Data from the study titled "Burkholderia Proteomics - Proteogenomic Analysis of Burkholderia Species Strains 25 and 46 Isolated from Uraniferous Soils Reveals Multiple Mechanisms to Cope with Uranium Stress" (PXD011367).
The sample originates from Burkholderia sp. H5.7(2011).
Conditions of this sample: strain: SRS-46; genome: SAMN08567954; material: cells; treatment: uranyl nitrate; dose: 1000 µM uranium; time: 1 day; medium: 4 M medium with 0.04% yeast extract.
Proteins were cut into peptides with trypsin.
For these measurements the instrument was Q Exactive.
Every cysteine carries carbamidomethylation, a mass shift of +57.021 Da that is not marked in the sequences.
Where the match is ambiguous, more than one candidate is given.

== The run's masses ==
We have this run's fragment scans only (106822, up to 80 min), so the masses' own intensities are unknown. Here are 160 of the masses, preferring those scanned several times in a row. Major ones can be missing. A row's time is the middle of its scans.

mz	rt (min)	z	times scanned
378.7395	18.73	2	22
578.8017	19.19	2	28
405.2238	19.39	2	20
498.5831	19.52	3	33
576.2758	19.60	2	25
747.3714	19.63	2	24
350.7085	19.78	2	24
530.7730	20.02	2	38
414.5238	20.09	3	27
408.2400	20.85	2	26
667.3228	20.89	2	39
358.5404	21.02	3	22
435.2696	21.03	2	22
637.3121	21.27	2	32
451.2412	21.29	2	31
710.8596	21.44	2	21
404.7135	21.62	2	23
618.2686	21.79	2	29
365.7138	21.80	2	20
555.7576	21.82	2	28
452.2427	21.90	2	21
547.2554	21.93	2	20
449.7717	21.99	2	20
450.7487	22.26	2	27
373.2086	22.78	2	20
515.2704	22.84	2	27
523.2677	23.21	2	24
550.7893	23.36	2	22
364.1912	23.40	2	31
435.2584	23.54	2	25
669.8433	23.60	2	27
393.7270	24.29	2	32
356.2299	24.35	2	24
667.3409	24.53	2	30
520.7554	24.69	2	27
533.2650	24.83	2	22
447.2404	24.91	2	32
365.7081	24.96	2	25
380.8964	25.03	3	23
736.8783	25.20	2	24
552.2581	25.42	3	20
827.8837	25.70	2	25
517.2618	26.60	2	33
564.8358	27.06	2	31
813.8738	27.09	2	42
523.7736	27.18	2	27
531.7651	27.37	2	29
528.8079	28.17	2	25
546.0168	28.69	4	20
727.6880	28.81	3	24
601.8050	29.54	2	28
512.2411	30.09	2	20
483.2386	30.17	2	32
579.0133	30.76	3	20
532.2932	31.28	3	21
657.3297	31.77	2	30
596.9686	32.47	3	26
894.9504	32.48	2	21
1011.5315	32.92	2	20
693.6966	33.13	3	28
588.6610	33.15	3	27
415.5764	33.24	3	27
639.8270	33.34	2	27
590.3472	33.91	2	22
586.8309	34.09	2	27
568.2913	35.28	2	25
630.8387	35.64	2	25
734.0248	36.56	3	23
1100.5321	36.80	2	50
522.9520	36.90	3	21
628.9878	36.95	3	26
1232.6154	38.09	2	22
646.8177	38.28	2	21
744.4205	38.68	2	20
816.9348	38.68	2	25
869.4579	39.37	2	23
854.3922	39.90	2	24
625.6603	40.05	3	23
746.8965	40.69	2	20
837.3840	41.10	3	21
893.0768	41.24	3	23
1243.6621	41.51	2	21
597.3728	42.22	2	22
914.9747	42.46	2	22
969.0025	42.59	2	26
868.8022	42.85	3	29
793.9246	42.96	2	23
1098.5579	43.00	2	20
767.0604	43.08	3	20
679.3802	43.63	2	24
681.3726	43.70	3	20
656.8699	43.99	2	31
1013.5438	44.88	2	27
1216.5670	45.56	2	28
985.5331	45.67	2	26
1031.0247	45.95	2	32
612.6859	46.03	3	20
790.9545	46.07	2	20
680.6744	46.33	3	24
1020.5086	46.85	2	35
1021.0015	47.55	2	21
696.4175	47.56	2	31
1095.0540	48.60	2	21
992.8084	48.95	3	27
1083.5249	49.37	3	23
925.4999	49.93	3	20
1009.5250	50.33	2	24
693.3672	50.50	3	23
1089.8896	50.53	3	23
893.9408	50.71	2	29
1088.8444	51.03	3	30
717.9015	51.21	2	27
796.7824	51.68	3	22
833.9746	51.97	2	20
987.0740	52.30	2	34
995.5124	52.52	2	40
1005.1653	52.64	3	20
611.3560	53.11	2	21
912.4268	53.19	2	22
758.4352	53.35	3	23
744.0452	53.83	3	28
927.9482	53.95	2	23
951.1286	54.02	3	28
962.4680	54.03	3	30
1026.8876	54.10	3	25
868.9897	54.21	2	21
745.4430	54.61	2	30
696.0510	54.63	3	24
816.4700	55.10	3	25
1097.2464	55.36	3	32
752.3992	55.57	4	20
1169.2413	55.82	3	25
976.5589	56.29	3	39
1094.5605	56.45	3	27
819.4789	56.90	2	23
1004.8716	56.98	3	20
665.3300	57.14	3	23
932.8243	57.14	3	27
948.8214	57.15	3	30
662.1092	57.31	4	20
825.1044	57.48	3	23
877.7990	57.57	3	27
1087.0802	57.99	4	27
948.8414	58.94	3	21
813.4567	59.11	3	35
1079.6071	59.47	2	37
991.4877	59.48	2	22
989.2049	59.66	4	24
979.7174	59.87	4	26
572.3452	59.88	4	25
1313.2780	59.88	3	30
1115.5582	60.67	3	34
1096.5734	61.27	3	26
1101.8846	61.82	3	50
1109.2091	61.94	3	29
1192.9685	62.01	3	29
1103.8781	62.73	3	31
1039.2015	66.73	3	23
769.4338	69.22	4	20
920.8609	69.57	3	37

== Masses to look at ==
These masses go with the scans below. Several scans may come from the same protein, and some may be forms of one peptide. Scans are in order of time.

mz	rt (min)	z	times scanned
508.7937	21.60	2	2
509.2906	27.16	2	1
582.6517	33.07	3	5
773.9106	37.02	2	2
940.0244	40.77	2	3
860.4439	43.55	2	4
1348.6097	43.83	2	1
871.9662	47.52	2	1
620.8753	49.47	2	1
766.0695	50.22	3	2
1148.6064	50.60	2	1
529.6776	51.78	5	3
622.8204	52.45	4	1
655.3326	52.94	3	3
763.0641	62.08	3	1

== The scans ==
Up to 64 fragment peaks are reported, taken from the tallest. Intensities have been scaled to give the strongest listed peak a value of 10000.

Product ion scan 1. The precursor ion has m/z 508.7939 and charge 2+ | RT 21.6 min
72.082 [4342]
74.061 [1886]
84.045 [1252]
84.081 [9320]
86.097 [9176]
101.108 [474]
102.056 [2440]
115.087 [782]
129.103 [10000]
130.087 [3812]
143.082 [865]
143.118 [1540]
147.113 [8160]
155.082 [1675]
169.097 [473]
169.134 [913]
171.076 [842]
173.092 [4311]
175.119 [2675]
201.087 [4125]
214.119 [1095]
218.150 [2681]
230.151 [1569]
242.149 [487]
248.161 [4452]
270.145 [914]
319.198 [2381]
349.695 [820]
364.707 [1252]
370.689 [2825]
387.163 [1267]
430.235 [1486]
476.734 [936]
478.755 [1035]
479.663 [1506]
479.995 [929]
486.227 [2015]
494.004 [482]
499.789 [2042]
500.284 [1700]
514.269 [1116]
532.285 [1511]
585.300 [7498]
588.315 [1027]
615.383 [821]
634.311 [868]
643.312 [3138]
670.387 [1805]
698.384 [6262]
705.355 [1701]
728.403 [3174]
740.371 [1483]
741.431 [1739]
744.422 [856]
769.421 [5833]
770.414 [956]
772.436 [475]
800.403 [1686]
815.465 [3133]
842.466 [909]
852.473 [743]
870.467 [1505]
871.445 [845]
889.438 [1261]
Hits: {"RDDVVIATK": "99%"}
From: Alcohol dehydrogenase (BW685_03325, A0A1R1JHQ2, Burkholderia ubonensis)
Fragment annotation:
| m/z | ion |
|---|---|
| 72.082 | immonium V |
| 74.061 | immonium T |
| 84.081 | immonium K-NH3 |
| 86.097 | immonium L/I |
| 101.108 | immonium K |
| 129.103 | y1-H2O |
| 130.087 | y1-NH3 |
| 147.113 | y1 |
| 155.082 | int. AT-H2O |
| 173.092 | int. AT |
| 230.151 | y2-H2O |
| 248.161 | y2 |
| 319.198 | y3 |
| 349.695 | b6 2+ |
| 387.163 | b3 |
| 486.227 | b4 |
| 499.789 | p-H2O 2+ |
| 585.300 | b5 |
| 670.387 | a6 |
| 698.384 | b6 |
| 741.431 | a7 |
| 769.421 | b7 |
| 842.466 | y8-H2O |
| 870.467 | b8 |

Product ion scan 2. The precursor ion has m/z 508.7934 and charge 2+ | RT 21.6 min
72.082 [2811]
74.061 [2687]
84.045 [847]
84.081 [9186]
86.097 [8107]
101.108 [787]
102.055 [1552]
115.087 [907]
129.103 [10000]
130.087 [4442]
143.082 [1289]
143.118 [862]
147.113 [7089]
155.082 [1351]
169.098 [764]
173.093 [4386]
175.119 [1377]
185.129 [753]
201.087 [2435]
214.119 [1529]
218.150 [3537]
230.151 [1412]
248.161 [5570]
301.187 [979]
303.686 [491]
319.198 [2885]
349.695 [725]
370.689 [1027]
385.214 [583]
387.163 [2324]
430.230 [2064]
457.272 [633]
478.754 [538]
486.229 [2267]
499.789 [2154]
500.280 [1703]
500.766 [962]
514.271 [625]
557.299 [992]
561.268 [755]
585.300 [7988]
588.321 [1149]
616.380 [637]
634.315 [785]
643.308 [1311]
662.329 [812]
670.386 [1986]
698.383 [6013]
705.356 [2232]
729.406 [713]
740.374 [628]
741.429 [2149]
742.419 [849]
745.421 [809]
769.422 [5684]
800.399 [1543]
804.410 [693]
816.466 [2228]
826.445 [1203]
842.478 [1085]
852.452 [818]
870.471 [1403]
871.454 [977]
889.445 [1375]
The same precursor as scan 1 and at about the same time. The peaks in common include scan 1's b5, b6, b6 2+, b7, b8, y1, y2 and y3.
Hits: {"RDDVVIATK": "99%"}
From: Alcohol dehydrogenase (BW685_03325, A0A1R1JHQ2, Burkholderia ubonensis)
Fragment annotation:
| m/z | ion |
|---|---|
| 72.082 | immonium V |
| 74.061 | immonium T |
| 84.081 | immonium K-NH3 |
| 86.097 | immonium L/I |
| 101.108 | immonium K |
| 129.103 | y1-H2O |
| 130.087 | y1-NH3 |
| 147.113 | y1 |
| 155.082 | int. AT-H2O |
| 173.093 | int. AT |
| 185.129 | int. IA |
| 230.151 | y2-H2O |
| 248.161 | y2 |
| 301.187 | y3-H2O |
| 319.198 | y3 |
| 349.695 | b6 2+ |
| 385.214 | b7 2+ |
| 387.163 | b3 |
| 486.229 | b4 |
| 499.789 | p-H2O 2+ |
| 500.280 | p-NH3 2+ |
| 585.300 | b5 |
| 670.386 | a6 |
| 698.383 | b6 |
| 741.429 | a7 |
| 769.422 | b7 |
| 842.478 | a8 |
| 852.452 | b8-H2O |
| 870.471 | b8 |

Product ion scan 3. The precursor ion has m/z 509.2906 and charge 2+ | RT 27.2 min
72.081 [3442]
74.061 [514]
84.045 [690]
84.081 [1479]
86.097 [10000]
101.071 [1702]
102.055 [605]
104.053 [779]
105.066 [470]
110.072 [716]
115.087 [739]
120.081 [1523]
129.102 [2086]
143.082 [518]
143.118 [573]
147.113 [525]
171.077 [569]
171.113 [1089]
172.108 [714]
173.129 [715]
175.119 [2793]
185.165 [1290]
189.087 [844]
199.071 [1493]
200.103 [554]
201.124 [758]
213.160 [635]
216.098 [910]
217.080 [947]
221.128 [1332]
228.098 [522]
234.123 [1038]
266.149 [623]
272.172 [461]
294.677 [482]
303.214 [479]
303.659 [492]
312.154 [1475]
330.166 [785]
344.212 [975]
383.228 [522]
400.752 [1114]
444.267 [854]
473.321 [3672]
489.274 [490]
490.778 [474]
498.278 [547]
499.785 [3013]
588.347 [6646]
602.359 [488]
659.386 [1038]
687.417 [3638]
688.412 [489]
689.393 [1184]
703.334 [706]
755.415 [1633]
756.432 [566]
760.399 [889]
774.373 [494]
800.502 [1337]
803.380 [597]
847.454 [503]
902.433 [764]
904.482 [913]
Hits: {"LGSTGLQVSR": "95%"}
From: Alcohol dehydrogenase (BW685_03325, A0A1R1JHQ2, Burkholderia ubonensis)
Fragment annotation:
| m/z | ion |
|---|---|
| 72.081 | immonium V |
| 74.061 | immonium T |
| 84.045 | immonium Q-NH3 |
| 86.097 | immonium L/I |
| 101.071 | immonium Q |
| 143.118 | a2 |
| 171.113 | b2 |
| 175.119 | y1 |
| 489.274 | y4 |
| 602.359 | y5 |
| 659.386 | y6 |
| 756.432 | b8 |
| 847.454 | y8 |
| 904.482 | y9 |

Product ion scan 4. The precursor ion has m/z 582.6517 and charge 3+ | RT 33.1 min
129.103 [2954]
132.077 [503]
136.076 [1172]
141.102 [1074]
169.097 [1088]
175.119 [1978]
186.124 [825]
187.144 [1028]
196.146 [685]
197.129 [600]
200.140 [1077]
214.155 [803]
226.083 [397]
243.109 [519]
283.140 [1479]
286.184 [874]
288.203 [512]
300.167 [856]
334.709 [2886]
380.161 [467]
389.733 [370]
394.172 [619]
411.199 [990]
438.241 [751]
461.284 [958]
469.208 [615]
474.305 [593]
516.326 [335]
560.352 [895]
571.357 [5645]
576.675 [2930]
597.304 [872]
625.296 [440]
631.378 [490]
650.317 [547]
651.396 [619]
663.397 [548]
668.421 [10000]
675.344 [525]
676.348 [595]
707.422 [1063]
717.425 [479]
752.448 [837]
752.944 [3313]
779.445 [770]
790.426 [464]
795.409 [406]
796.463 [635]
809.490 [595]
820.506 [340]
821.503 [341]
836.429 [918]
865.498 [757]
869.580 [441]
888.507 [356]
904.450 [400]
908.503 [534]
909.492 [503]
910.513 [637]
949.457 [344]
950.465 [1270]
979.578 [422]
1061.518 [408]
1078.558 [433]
Hits: {"AKFSYAPANQPPSVIR": "99%"}
From: Purine nucleoside permease (WJ35_28305, A0A1B4LNT9, Burkholderia ubonensis)
Fragment annotation:
| m/z | ion |
|---|---|
| 136.076 | immonium Y |
| 141.102 | int. AP-CO |
| 169.097 | int. AP |
| 175.119 | y1 |
| 200.140 | b2 |
| 243.109 | int. NQ |
| 283.140 | int. PAN |
| 286.184 | y5 2+ |
| 288.203 | y2 |
| 334.709 | y6 2+ |
| 389.733 | y7-H2O 2+ |
| 411.199 | int. PANQ |
| 469.208 | int. FSYA |
| 474.305 | y4 |
| 571.357 | y5 |
| 597.304 | b5 |
| 779.445 | y7-NH3 |
| 796.463 | y7 |
| 836.429 | b8 |
| 910.513 | y8 |
| 950.465 | b9 |

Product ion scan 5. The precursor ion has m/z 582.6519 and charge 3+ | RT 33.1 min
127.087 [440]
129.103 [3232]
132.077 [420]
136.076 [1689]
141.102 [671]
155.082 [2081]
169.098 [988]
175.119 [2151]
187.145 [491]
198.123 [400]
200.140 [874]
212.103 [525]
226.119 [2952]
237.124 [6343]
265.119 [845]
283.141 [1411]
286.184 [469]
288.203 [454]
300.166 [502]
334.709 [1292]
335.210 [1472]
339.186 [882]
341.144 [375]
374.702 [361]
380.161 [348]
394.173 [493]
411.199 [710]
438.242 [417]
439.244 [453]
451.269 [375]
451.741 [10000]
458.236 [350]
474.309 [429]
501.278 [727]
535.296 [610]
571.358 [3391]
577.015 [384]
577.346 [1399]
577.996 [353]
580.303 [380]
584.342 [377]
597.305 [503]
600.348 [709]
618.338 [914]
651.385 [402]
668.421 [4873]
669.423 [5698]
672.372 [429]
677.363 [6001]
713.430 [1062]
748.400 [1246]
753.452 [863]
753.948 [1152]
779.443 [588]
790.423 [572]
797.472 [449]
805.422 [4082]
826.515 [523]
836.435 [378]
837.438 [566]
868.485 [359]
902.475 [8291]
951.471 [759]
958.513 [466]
Same precursor as scan 4 and at about the same time. Shared peaks include scan 4's b5, b8, y1, y2, y4, y5, y5 2+ and y6 2+.
Hits: {"AKFSYAPANQPPSVIR": "99%"}
From: Purine nucleoside permease (WJ35_28305, A0A1B4LNT9, Burkholderia ubonensis)
Fragment annotation:
| m/z | ion |
|---|---|
| 136.076 | immonium Y |
| 175.119 | y1 |
| 200.140 | b2 |
| 286.184 | y5 2+ |
| 288.203 | y2 |
| 334.709 | y6 2+ |
| 474.309 | y4 |
| 571.358 | y5 |
| 597.305 | b5 |
| 651.385 | y6-NH3 |
| 779.443 | y7-NH3 |
| 836.435 | b8 |

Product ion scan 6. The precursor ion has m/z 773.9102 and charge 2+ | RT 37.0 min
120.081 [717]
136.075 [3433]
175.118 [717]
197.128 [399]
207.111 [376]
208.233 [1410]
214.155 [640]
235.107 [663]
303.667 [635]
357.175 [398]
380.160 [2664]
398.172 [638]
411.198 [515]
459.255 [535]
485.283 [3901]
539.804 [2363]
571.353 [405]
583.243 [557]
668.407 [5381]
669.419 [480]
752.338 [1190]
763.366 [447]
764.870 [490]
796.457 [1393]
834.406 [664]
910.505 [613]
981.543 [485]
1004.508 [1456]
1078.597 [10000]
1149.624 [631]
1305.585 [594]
Relative to scan 4, this peptide measures about 199.13 Da lighter. The peaks in common include scan 4's y1, y5, y7 and y8. Shifted by that mass: that scan's b5 to 398.172 (b3 here).
Hits: {"FSYAPANQPPSVIR": "99%"}
From: Purine nucleoside permease (WJ35_28305, A0A1B4LNT9, Burkholderia ubonensis)
Fragment annotation:
| m/z | ion |
|---|---|
| 120.081 | immonium F |
| 136.075 | immonium Y |
| 175.118 | y1 |
| 207.111 | a2 |
| 235.107 | b2 |
| 380.160 | b3-H2O |
| 398.172 | b3 |
| 411.198 | int. PANQ |
| 539.804 | y10 2+ |
| 571.353 | y5 |
| 668.407 | y6 |
| 796.457 | y7 |
| 910.505 | y8 |
| 981.543 | y9 |
| 1078.597 | y10 |
| 1149.624 | y11 |

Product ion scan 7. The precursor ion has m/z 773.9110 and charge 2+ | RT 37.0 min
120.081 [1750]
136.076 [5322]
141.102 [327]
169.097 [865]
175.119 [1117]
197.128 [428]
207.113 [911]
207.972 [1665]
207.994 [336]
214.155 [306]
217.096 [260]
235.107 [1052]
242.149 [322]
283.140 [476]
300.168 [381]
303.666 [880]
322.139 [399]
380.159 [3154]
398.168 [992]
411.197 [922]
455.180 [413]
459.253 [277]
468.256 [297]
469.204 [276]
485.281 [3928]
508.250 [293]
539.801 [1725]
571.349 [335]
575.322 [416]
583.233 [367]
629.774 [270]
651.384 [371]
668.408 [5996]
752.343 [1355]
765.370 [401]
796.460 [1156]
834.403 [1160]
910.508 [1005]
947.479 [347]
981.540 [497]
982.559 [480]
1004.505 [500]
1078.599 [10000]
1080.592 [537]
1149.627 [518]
The same precursor as scan 6 and at about the same time. Recurring here: that scan's y5, y6, y7, y8, y9, y10, y10 2+ and y11.
Hits: {"FSYAPANQPPSVIR": "99%"}
From: Purine nucleoside permease (WJ35_28305, A0A1B4LNT9, Burkholderia ubonensis)
Fragment annotation:
| m/z | ion |
|---|---|
| 120.081 | immonium F |
| 136.076 | immonium Y |
| 141.102 | int. AP-CO |
| 169.097 | int. AP |
| 175.119 | y1 |
| 207.113 | a2 |
| 217.096 | b2-H2O |
| 235.107 | b2 |
| 283.140 | int. PAN |
| 322.139 | int. SYA |
| 380.159 | b3-H2O |
| 398.168 | b3 |
| 411.197 | int. PANQ |
| 469.204 | b4 |
| 508.250 | int. PANQP |
| 539.801 | y10 2+ |
| 571.349 | y5 |
| 575.322 | y11 2+ |
| 651.384 | y6-NH3 |
| 668.408 | y6 |
| 796.460 | y7 |
| 910.508 | y8 |
| 981.540 | y9 |
| 1078.599 | y10 |
| 1149.627 | y11 |

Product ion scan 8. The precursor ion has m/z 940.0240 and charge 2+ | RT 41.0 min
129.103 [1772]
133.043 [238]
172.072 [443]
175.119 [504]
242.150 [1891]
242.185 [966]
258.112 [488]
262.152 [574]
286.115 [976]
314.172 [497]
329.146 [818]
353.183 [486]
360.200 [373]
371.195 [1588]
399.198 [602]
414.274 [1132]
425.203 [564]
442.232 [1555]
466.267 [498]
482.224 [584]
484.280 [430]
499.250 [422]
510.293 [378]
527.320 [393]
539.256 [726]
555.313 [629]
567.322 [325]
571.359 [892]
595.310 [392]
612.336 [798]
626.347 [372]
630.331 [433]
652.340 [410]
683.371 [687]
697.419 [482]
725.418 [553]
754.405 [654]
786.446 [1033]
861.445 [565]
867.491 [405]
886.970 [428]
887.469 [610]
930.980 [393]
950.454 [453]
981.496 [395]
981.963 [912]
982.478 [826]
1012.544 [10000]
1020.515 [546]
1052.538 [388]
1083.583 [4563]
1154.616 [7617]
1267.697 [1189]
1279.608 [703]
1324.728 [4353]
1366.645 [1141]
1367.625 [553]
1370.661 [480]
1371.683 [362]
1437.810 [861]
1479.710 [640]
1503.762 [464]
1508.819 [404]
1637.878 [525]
Hits: {"LQEALGIAAPEGSAPIVSR": "50%", "LQEALGLAAPEGSAPIVSR": "50%"}
From: YicC family protein (BGV66_03520, A0A102JU14, Burkholderia ubonensis)
Fragment annotation for the first candidate:
| m/z | ion |
|---|---|
| 175.119 | y1 |
| 242.150 | b2 |
| 262.152 | y2 |
| 314.172 | int. EAL |
| 329.146 | int. QEA |
| 353.183 | b3-H2O |
| 371.195 | b3 |
| 425.203 | b4-NH3 |
| 442.232 | b4 |
| 527.320 | a5 |
| 555.313 | b5 |
| 571.359 | y5 |
| 595.310 | b6-NH3 |
| 612.336 | b6 |
| 725.418 | b7 |
| 786.446 | y8 |
| 867.491 | b9 |
| 1012.544 | y10 |
| 1083.583 | y11 |
| 1154.616 | y12 |
| 1267.697 | y13 |
| 1324.728 | y14 |
| 1437.810 | y15 |
| 1637.878 | y17 |

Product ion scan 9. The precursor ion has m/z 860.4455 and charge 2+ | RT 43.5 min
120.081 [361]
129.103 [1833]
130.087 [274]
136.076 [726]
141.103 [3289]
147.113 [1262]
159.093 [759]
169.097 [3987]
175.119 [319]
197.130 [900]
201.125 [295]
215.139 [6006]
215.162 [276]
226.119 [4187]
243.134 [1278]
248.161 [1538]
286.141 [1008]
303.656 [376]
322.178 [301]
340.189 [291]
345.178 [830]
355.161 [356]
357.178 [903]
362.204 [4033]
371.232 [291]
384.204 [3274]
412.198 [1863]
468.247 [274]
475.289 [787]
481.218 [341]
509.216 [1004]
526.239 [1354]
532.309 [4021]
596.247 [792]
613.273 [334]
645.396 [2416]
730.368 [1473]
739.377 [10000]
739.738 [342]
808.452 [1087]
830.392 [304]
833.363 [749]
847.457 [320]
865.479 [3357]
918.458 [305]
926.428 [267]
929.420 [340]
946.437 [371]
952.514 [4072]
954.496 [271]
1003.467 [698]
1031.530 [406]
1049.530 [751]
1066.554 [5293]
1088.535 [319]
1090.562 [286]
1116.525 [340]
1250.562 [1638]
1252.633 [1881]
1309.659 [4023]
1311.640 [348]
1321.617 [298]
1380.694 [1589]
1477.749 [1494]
Hits: {"EIPAGWNSGYLGINTK": "99%"}
From: Purine nucleoside permease (WJ35_28305, A0A1B4LNT9, Burkholderia ubonensis)
Fragment annotation:
| m/z | ion |
|---|---|
| 129.103 | y1-H2O |
| 130.087 | y1-NH3 |
| 136.076 | immonium Y |
| 141.103 | int. PA-CO |
| 147.113 | y1 |
| 159.093 | immonium W |
| 169.097 | int. PA |
| 215.139 | a2 |
| 226.119 | int. PAG |
| 243.134 | b2 |
| 248.161 | y2 |
| 322.178 | b3-H2O |
| 340.189 | b3 |
| 345.178 | y3-NH3 |
| 362.204 | y3 |
| 412.198 | int. PAGW |
| 468.247 | b5 |
| 475.289 | y4 |
| 526.239 | int. PAGWN |
| 532.309 | y5 |
| 613.273 | int. PAGWNS |
| 645.396 | y6 |
| 730.368 | y14-H2O 2+ |
| 739.377 | y14 2+ |
| 808.452 | y7 |
| 865.479 | y8 |
| 952.514 | y9 |
| 1049.530 | y10-NH3 |
| 1066.554 | y10 |
| 1252.633 | y11 |
| 1309.659 | y12 |
| 1380.694 | y13 |
| 1477.749 | y14 |

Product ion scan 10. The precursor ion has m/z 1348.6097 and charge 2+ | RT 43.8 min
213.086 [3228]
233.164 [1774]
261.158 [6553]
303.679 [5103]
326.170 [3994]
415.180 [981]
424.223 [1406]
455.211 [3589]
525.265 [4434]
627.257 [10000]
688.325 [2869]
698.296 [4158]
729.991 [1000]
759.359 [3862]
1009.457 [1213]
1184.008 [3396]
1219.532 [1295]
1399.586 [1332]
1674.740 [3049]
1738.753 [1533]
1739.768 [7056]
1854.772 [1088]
Hits: no peptide assigned

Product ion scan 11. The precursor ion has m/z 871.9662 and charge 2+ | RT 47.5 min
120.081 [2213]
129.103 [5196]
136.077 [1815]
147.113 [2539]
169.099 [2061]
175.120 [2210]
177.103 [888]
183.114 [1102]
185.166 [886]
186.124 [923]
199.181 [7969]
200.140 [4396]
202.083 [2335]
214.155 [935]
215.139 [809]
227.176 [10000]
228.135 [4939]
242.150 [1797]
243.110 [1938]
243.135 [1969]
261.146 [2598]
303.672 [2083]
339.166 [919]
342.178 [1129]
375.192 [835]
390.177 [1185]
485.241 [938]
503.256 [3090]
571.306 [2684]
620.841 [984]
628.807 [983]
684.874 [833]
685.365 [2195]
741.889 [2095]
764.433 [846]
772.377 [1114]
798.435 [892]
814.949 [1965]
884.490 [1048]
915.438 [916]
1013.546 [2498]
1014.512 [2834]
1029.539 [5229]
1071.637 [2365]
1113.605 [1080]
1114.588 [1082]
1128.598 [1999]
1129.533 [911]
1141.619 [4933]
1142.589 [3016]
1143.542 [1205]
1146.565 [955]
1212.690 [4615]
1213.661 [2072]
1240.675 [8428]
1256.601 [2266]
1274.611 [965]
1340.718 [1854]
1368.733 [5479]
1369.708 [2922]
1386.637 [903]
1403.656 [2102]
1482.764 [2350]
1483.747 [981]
Hits: {"LLIEQMREQVQNLE": "99%"}
From: YicC family protein (BGV66_03520, A0A102JU14, Burkholderia ubonensis)
Fragment annotation:
| m/z | ion |
|---|---|
| 199.181 | a2 |
| 200.140 | int. QV-CO |
| 227.176 | b2 |
| 228.135 | int. QV |
| 243.110 | int. QN |
| 243.135 | y2-H2O |
| 261.146 | y2 |
| 342.178 | int. VQN |
| 375.192 | y3 |
| 485.241 | y4-H2O |
| 503.256 | y4 |
| 571.306 | b9 2+ |
| 620.841 | b10 2+ |
| 628.807 | y10-H2O 2+ |
| 684.874 | b11 2+ |
| 741.889 | b12 2+ |
| 798.435 | b13 2+ |
| 884.490 | b7 |
| 1013.546 | b8 |
| 1113.605 | a9 |
| 1129.533 | y9-NH3 |
| 1141.619 | b9 |
| 1146.565 | y9 |
| 1240.675 | b10 |
| 1256.601 | y10-H2O |
| 1274.611 | y10 |
| 1368.733 | b11 |
| 1386.637 | y11-NH3 |
| 1403.656 | y11 |
| 1482.764 | b12 |

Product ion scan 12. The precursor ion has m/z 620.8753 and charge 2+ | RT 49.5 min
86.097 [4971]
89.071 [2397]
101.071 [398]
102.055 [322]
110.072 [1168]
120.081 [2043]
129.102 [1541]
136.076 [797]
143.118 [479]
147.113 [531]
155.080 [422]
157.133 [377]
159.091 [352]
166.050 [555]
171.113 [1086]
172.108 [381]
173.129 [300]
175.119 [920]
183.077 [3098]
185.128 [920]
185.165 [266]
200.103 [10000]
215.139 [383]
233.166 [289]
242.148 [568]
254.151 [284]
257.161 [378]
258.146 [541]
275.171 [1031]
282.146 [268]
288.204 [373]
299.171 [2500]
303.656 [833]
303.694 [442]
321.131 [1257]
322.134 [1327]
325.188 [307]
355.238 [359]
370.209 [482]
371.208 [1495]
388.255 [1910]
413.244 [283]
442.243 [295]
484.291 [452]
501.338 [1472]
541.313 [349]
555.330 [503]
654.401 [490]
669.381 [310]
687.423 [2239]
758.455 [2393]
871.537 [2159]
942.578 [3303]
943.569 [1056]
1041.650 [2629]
Hits: {"AQVALAWLLQK": "99%"}
From: Alcohol dehydrogenase (BW685_03325, A0A1R1JHQ2, Burkholderia ubonensis)
Fragment annotation:
| m/z | ion |
|---|---|
| 86.097 | immonium L/I |
| 101.071 | immonium Q |
| 129.102 | y1-H2O |
| 143.118 | int. VA-CO |
| 147.113 | y1 |
| 157.133 | int. AL-CO |
| 159.091 | immonium W |
| 171.113 | int. VA |
| 172.108 | a2 |
| 183.077 | b2-NH3 |
| 185.128 | int. AL |
| 200.103 | b2 |
| 242.148 | int. LQ |
| 257.161 | y2-H2O |
| 258.146 | y2-NH3 |
| 275.171 | y2 |
| 282.146 | b3-NH3 |
| 299.171 | b3 |
| 370.209 | b4 |
| 371.208 | int. LAW |
| 388.255 | y3 |
| 442.243 | int. ALAW |
| 484.291 | int. LAWL |
| 501.338 | y4 |
| 541.313 | int. WLLQ |
| 687.423 | y5 |
| 758.455 | y6 |
| 871.537 | y7 |
| 942.578 | y8 |
| 1041.650 | y9 |

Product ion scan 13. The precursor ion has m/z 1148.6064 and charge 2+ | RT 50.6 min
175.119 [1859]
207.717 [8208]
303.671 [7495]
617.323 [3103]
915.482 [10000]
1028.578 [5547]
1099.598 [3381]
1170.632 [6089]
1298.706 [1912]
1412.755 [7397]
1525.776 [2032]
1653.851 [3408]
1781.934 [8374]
Hits: unidentified

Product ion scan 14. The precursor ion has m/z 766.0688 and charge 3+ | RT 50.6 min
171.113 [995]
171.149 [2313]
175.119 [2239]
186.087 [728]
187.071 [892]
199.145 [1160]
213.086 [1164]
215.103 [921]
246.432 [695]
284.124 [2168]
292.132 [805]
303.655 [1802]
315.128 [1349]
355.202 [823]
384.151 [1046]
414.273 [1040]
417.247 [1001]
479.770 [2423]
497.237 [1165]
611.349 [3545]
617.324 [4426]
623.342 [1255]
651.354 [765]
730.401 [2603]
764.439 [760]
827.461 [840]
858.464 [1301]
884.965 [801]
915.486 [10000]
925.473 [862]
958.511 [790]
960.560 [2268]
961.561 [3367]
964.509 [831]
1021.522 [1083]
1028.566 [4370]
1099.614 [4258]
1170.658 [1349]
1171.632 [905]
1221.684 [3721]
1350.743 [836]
Hits: none found

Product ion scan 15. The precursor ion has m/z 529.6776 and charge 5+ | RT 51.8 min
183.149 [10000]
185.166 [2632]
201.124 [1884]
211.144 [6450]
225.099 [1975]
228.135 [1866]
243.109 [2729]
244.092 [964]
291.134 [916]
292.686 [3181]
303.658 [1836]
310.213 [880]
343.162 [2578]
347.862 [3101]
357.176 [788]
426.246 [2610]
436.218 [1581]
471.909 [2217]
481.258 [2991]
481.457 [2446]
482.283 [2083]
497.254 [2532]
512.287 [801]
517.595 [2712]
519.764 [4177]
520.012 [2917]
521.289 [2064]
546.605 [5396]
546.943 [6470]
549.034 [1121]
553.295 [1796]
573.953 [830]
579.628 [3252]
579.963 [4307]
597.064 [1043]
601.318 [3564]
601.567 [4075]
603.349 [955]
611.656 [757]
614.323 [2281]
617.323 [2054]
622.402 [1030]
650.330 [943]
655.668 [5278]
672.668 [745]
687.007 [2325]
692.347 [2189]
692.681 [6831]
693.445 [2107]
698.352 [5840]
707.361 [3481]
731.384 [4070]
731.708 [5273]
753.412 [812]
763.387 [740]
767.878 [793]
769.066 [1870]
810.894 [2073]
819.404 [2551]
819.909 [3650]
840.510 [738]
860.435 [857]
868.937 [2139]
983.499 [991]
Hits: {"AGNPLVQDIVSHWGEWRDGVPRR": "99%"}
From: Purine nucleoside permease (WJ35_28305, A0A1B4LNT9, Burkholderia ubonensis)
Fragment annotation:
| m/z | ion |
|---|---|
| 225.099 | b3-H2O |
| 243.109 | b3 |
| 292.686 | y5 2+ |
| 310.213 | int. PLV |
| 343.162 | int. VQD |
| 347.862 | y8 3+ |
| 357.176 | int. QDI |
| 436.218 | b5-NH3 |
| 471.909 | y11 3+ |
| 481.258 | y20 5+ |
| 481.457 | y20 5+ M+1 |
| 512.287 | y8-H2O 2+ |
| 517.595 | y12 3+ |
| 521.289 | y8 2+ |
| 546.605 | y13 3+ |
| 546.943 | y13 3+ M+1 |
| 553.295 | int. PLVQD |
| 579.628 | y14 3+ |
| 579.963 | y14 3+ M+1 |
| 614.323 | y10 2+ |
| 617.323 | y15 3+ |
| 655.668 | y16 3+ |
| 698.352 | y17 3+ |
| 707.361 | y11 2+ |
| 769.066 | y19 3+ |
| 810.894 | y13-NH3 2+ |
| 819.404 | y13 2+ |
| 819.909 | y13 2+ M+1 |
| 860.435 | y14-NH3 2+ |
| 868.937 | y14 2+ |

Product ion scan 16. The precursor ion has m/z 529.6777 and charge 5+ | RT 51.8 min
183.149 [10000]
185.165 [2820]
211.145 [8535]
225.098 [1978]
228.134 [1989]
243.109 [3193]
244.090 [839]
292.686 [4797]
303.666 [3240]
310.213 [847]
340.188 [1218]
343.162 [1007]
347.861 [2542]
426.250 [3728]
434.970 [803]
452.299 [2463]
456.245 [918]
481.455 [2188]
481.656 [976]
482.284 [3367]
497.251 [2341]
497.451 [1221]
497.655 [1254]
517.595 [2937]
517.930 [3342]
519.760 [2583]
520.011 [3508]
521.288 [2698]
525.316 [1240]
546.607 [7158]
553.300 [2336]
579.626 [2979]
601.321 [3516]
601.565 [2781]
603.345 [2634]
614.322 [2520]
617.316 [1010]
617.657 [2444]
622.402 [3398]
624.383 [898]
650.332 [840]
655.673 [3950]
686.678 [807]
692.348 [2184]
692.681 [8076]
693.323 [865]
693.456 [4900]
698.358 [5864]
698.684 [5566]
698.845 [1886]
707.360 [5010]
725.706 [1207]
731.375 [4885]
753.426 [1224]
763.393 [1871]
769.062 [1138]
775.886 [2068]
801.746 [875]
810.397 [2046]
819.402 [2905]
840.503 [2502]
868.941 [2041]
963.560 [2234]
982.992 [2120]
Same precursor as scan 15 and at about the same time. The peaks in common include that scan's y13 2+, y13 3+, y14 2+, y14 3+, y15 3+, y16 3+, y17 3+ and y19 3+.
Hits: {"AGNPLVQDIVSHWGEWRDGVPRR": "99%"}
From: Purine nucleoside permease (WJ35_28305, A0A1B4LNT9, Burkholderia ubonensis)
Fragment annotation:
| m/z | ion |
|---|---|
| 225.098 | b3-H2O |
| 243.109 | b3 |
| 292.686 | y5 2+ |
| 310.213 | int. PLV |
| 343.162 | int. VQD |
| 347.861 | y8 3+ |
| 456.245 | int. LVQD |
| 517.595 | y12 3+ |
| 517.930 | y12 3+ M+1 |
| 521.288 | y8 2+ |
| 546.607 | y13 3+ |
| 553.300 | int. PLVQD |
| 579.626 | y14 3+ |
| 614.322 | y10 2+ |
| 617.316 | y15 3+ |
| 655.673 | y16 3+ |
| 698.358 | y17 3+ |
| 698.845 | y11-NH3 2+ |
| 707.360 | y11 2+ |
| 731.375 | y18 3+ |
| 769.062 | y19 3+ |
| 775.886 | y12 2+ |
| 810.397 | y13-H2O 2+ |
| 819.402 | y13 2+ |
| 868.941 | y14 2+ |
| 982.992 | y16 2+ |

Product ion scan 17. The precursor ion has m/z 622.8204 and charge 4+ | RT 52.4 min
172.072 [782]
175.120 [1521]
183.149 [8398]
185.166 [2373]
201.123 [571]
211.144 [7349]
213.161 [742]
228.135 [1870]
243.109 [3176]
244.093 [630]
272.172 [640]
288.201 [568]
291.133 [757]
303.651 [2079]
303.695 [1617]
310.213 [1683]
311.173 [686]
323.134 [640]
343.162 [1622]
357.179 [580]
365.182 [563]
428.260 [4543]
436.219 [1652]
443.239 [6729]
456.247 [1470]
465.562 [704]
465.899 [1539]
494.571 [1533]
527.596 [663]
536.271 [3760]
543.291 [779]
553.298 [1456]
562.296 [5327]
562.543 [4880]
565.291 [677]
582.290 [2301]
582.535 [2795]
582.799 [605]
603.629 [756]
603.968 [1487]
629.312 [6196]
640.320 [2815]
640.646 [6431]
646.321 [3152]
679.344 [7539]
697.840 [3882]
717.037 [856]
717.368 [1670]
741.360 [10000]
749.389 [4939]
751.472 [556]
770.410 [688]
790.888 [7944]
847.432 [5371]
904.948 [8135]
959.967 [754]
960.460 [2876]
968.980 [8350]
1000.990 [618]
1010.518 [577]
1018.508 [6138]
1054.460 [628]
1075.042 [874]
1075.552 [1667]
Against scan 15, the neutral mass is about 156.10 Da lighter. Shared peaks include that scan's b3. Moved by the same mass, divided by the ion's charge: scan 15's y8 2+ to 443.239 (y7 2+ here), y10 2+ to 536.271 (y9 2+ here), y11 2+ to 629.312 (y10 2+ here), y12 3+ to 465.562 (y11 3+ here), y13 2+ to 741.360 (y12 2+ here).
Hits: {"AGNPLVQDIVSHWGEWRDGVPR": "99%"}
From: Purine nucleoside permease (WJ35_28305, A0A1B4LNT9, Burkholderia ubonensis)
Fragment annotation:
| m/z | ion |
|---|---|
| 172.072 | int. GN |
| 175.120 | y1 |
| 183.149 | int. PL-CO |
| 185.166 | int. LV-CO |
| 211.144 | int. PL |
| 213.161 | int. LV |
| 228.135 | int. VQ |
| 243.109 | b3 |
| 244.093 | int. QD |
| 272.172 | y2 |
| 310.213 | int. PLV |
| 323.134 | b4-NH3 |
| 343.162 | int. VQD |
| 357.179 | int. QDI |
| 428.260 | y4 |
| 436.219 | b5-NH3 |
| 443.239 | y7 2+ |
| 456.247 | int. LVQD |
| 465.562 | y11 3+ |
| 494.571 | y12 3+ |
| 527.596 | y13 3+ |
| 536.271 | y9 2+ |
| 543.291 | y5 |
| 553.298 | int. PLVQD |
| 562.296 | y19 4+ |
| 562.543 | y19 4+ M+1 |
| 565.291 | y14 3+ |
| 603.629 | y15 3+ |
| 603.968 | y15 3+ M+1 |
| 629.312 | y10 2+ |
| 646.321 | y16 3+ |
| 679.344 | y17 3+ |
| 697.840 | y11 2+ |
| 717.037 | y18 3+ |
| 717.368 | y18 3+ M+1 |
| 741.360 | y12 2+ |
| 749.389 | y19 3+ |
| 790.888 | y13 2+ |
| 847.432 | y14 2+ |
| 904.948 | y15 2+ |
| 959.967 | y16-H2O 2+ |
| 960.460 | y16-NH3 2+ |
| 968.980 | y16 2+ |
| 1018.508 | y17 2+ |
| 1075.042 | y18 2+ |
| 1075.552 | y18 2+ M+1 |

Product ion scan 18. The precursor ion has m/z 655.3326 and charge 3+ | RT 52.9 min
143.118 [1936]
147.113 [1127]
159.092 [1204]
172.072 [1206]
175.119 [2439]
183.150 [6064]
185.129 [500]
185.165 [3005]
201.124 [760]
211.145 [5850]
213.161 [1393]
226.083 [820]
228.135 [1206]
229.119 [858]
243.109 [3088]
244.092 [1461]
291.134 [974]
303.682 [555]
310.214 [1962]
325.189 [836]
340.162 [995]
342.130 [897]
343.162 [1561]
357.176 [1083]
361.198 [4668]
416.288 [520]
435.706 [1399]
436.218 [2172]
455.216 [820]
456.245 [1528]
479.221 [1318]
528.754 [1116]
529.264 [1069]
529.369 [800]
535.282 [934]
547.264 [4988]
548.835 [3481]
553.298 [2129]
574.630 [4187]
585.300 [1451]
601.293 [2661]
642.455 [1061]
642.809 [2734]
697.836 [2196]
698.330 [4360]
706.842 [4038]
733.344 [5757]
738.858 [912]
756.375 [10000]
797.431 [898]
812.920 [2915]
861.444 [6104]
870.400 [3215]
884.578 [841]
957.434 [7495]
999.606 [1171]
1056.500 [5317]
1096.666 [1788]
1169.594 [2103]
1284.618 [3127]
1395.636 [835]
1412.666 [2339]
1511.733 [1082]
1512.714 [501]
Relative to scan 17, this peptide measures about 524.28 Da lighter. Shared peaks include scan 17's b3 and y1. Shifted by that mass, divided by the ion's charge: scan 17's y11 2+ to 435.706 (y6 2+ here), y12 2+ to 479.221 (y7 2+ here), y13 2+ to 528.754 (y8 2+ here), y14 2+ to 585.300 (y9 2+ here), y15 2+ to 642.809 (y10 2+ here).
Hits: {"AGNPLVQDIVSHWGEWR": "99%"}
From: Purine nucleoside permease (WJ35_28305, A0A1B4LNT9, Burkholderia ubonensis)
Fragment annotation:
| m/z | ion |
|---|---|
| 159.092 | immonium W |
| 172.072 | int. GN |
| 175.119 | y1 |
| 183.150 | int. PL-CO |
| 185.165 | int. LV-CO |
| 201.124 | int. DI-CO |
| 211.145 | int. PL |
| 213.161 | int. LV |
| 226.083 | b3-NH3 |
| 228.135 | int. VQ |
| 229.119 | int. DI |
| 243.109 | b3 |
| 244.092 | int. QD |
| 310.214 | int. PLV |
| 325.189 | int. NPL |
| 340.162 | b4 |
| 343.162 | int. VQD |
| 357.176 | int. QDI |
| 361.198 | y2 |
| 435.706 | y6 2+ |
| 436.218 | b5-NH3 |
| 456.245 | int. LVQD |
| 479.221 | y7 2+ |
| 528.754 | y8 2+ |
| 535.282 | b6-NH3 |
| 547.264 | y4 |
| 553.298 | int. PLVQD |
| 574.630 | y14 3+ |
| 585.300 | y9 2+ |
| 642.809 | y10 2+ |
| 697.836 | y11-H2O 2+ |
| 698.330 | y11-NH3 2+ |
| 706.842 | y11 2+ |
| 733.344 | y5 |
| 756.375 | y12 2+ |
| 812.920 | y13 2+ |
| 861.444 | y14 2+ |
| 870.400 | y6 |
| 957.434 | y7 |
| 1056.500 | y8 |
| 1169.594 | y9 |
| 1284.618 | y10 |
| 1395.636 | y11-NH3 |
| 1412.666 | y11 |
| 1511.733 | y12 |

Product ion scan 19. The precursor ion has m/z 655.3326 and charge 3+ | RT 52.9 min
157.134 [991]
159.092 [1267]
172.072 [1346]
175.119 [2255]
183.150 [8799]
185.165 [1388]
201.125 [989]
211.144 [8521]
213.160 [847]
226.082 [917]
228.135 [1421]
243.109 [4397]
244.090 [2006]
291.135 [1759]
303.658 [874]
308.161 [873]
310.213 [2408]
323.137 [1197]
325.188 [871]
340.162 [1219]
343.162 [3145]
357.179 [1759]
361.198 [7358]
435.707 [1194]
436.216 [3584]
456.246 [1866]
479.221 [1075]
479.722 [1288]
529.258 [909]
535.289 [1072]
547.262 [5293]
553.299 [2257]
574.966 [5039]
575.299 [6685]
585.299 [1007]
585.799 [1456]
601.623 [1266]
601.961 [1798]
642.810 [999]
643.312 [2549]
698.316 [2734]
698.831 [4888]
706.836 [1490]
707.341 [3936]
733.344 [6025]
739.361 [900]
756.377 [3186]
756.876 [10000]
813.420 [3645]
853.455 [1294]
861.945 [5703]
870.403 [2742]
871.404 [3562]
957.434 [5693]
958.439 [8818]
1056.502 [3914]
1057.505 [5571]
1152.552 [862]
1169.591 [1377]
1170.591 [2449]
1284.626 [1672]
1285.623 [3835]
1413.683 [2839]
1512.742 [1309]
Same precursor as scan 18 and at about the same time. The peaks in common include that scan's y7 2+, y8, y9, y9 2+, y10, y10 2+, y11 2+ and y12 2+.
Hits: {"AGNPLVQDIVSHWGEWR": "99%"}
From: Purine nucleoside permease (WJ35_28305, A0A1B4LNT9, Burkholderia ubonensis)
Fragment annotation:
| m/z | ion |
|---|---|
| 159.092 | immonium W |
| 175.119 | y1 |
| 226.082 | b3-NH3 |
| 243.109 | b3 |
| 310.213 | int. PLV |
| 323.137 | b4-NH3 |
| 325.188 | int. NPL |
| 340.162 | b4 |
| 343.162 | int. VQD |
| 357.179 | int. QDI |
| 361.198 | y2 |
| 435.707 | y6 2+ |
| 436.216 | b5-NH3 |
| 456.246 | int. LVQD |
| 479.221 | y7 2+ |
| 479.722 | y7 2+ M+1 |
| 529.258 | y4-H2O |
| 535.289 | b6-NH3 |
| 547.262 | y4 |
| 553.299 | int. PLVQD |
| 585.299 | y9 2+ |
| 585.799 | y9 2+ M+1 |
| 642.810 | y10 2+ |
| 706.836 | y11 2+ |
| 733.344 | y5 |
| 756.377 | y12 2+ |
| 870.403 | y6 |
| 957.434 | y7 |
| 1056.502 | y8 |
| 1152.552 | y9-NH3 |
| 1169.591 | y9 |
| 1284.626 | y10 |

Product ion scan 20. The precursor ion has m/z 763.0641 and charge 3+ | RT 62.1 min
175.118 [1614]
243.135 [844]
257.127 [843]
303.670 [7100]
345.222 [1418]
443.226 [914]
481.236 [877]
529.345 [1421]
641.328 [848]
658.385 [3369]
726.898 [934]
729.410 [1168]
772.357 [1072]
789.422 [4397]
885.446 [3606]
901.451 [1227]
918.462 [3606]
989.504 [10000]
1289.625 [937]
Hits: {"EGAQLAAMLLSNVAEMEAIVAR": "90%"}
From: YicC family protein (BGV66_03520, A0A102JU14, Burkholderia ubonensis)
Fragment annotation:
| m/z | ion |
|---|---|
| 175.118 | y1 |
| 345.222 | y3 |
| 481.236 | b5-H2O |
| 529.345 | y5 |
| 641.328 | b7 |
| 658.385 | y6 |
| 772.357 | b8 |
| 789.422 | y7 |
| 885.446 | b9 |
| 901.451 | y8-NH3 |
| 918.462 | y8 |
| 989.504 | y9 |

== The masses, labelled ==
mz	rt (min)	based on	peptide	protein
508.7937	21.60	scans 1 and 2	RDDVVIATK	Alcohol dehydrogenase (A0A1R1JHQ2)
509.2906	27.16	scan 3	LGSTGLQVSR	Alcohol dehydrogenase (A0A1R1JHQ2)
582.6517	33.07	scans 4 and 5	AKFSYAPANQPPSVIR	Purine nucleoside permease (A0A1B4LNT9)
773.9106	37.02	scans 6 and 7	FSYAPANQPPSVIR	Purine nucleoside permease (A0A1B4LNT9)
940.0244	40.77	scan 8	LQEALGIAAPEGSAPIVSR (I or L uncertain)	YicC family protein (A0A102JU14)
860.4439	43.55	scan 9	EIPAGWNSGYLGINTK	Purine nucleoside permease (A0A1B4LNT9)
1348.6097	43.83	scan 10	unknown	-
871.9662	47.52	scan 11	LLIEQMREQVQNLE	YicC family protein (A0A102JU14)
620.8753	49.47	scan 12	AQVALAWLLQK	Alcohol dehydrogenase (A0A1R1JHQ2)
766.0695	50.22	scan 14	unknown	-
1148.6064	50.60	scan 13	unknown	-
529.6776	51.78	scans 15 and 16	AGNPLVQDIVSHWGEWRDGVPRR	Purine nucleoside permease (A0A1B4LNT9)
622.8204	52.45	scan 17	AGNPLVQDIVSHWGEWRDGVPR	Purine nucleoside permease (A0A1B4LNT9)
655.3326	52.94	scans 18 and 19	AGNPLVQDIVSHWGEWR	Purine nucleoside permease (A0A1B4LNT9)
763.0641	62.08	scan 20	EGAQLAAMLLSNVAEMEAIVAR	YicC family protein (A0A102JU14)

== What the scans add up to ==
- Scans 1, 2, 3 and 12: 3 peptides of Alcohol dehydrogenase (BW685_03325, A0A1R1JHQ2, Burkholderia ubonensis). These scans cover residues 22-31, 96-104 and 284-294 of its 342 residues.
- Scans 4, 5, 6, 7, 9, 15, 16, 17, 18 and 19: 6 peptides of Purine nucleoside permease (WJ35_28305, A0A1B4LNT9, Burkholderia ubonensis). These scans cover residues 166-181, 226-241 and 343-365 of its 365 residues.
- Scans 8, 11 and 20: 3 peptides of YicC family protein (BGV66_03520, A0A102JU14, Burkholderia ubonensis). These scans cover residues 155-176, 196-214 and 294-307 of its 307 residues.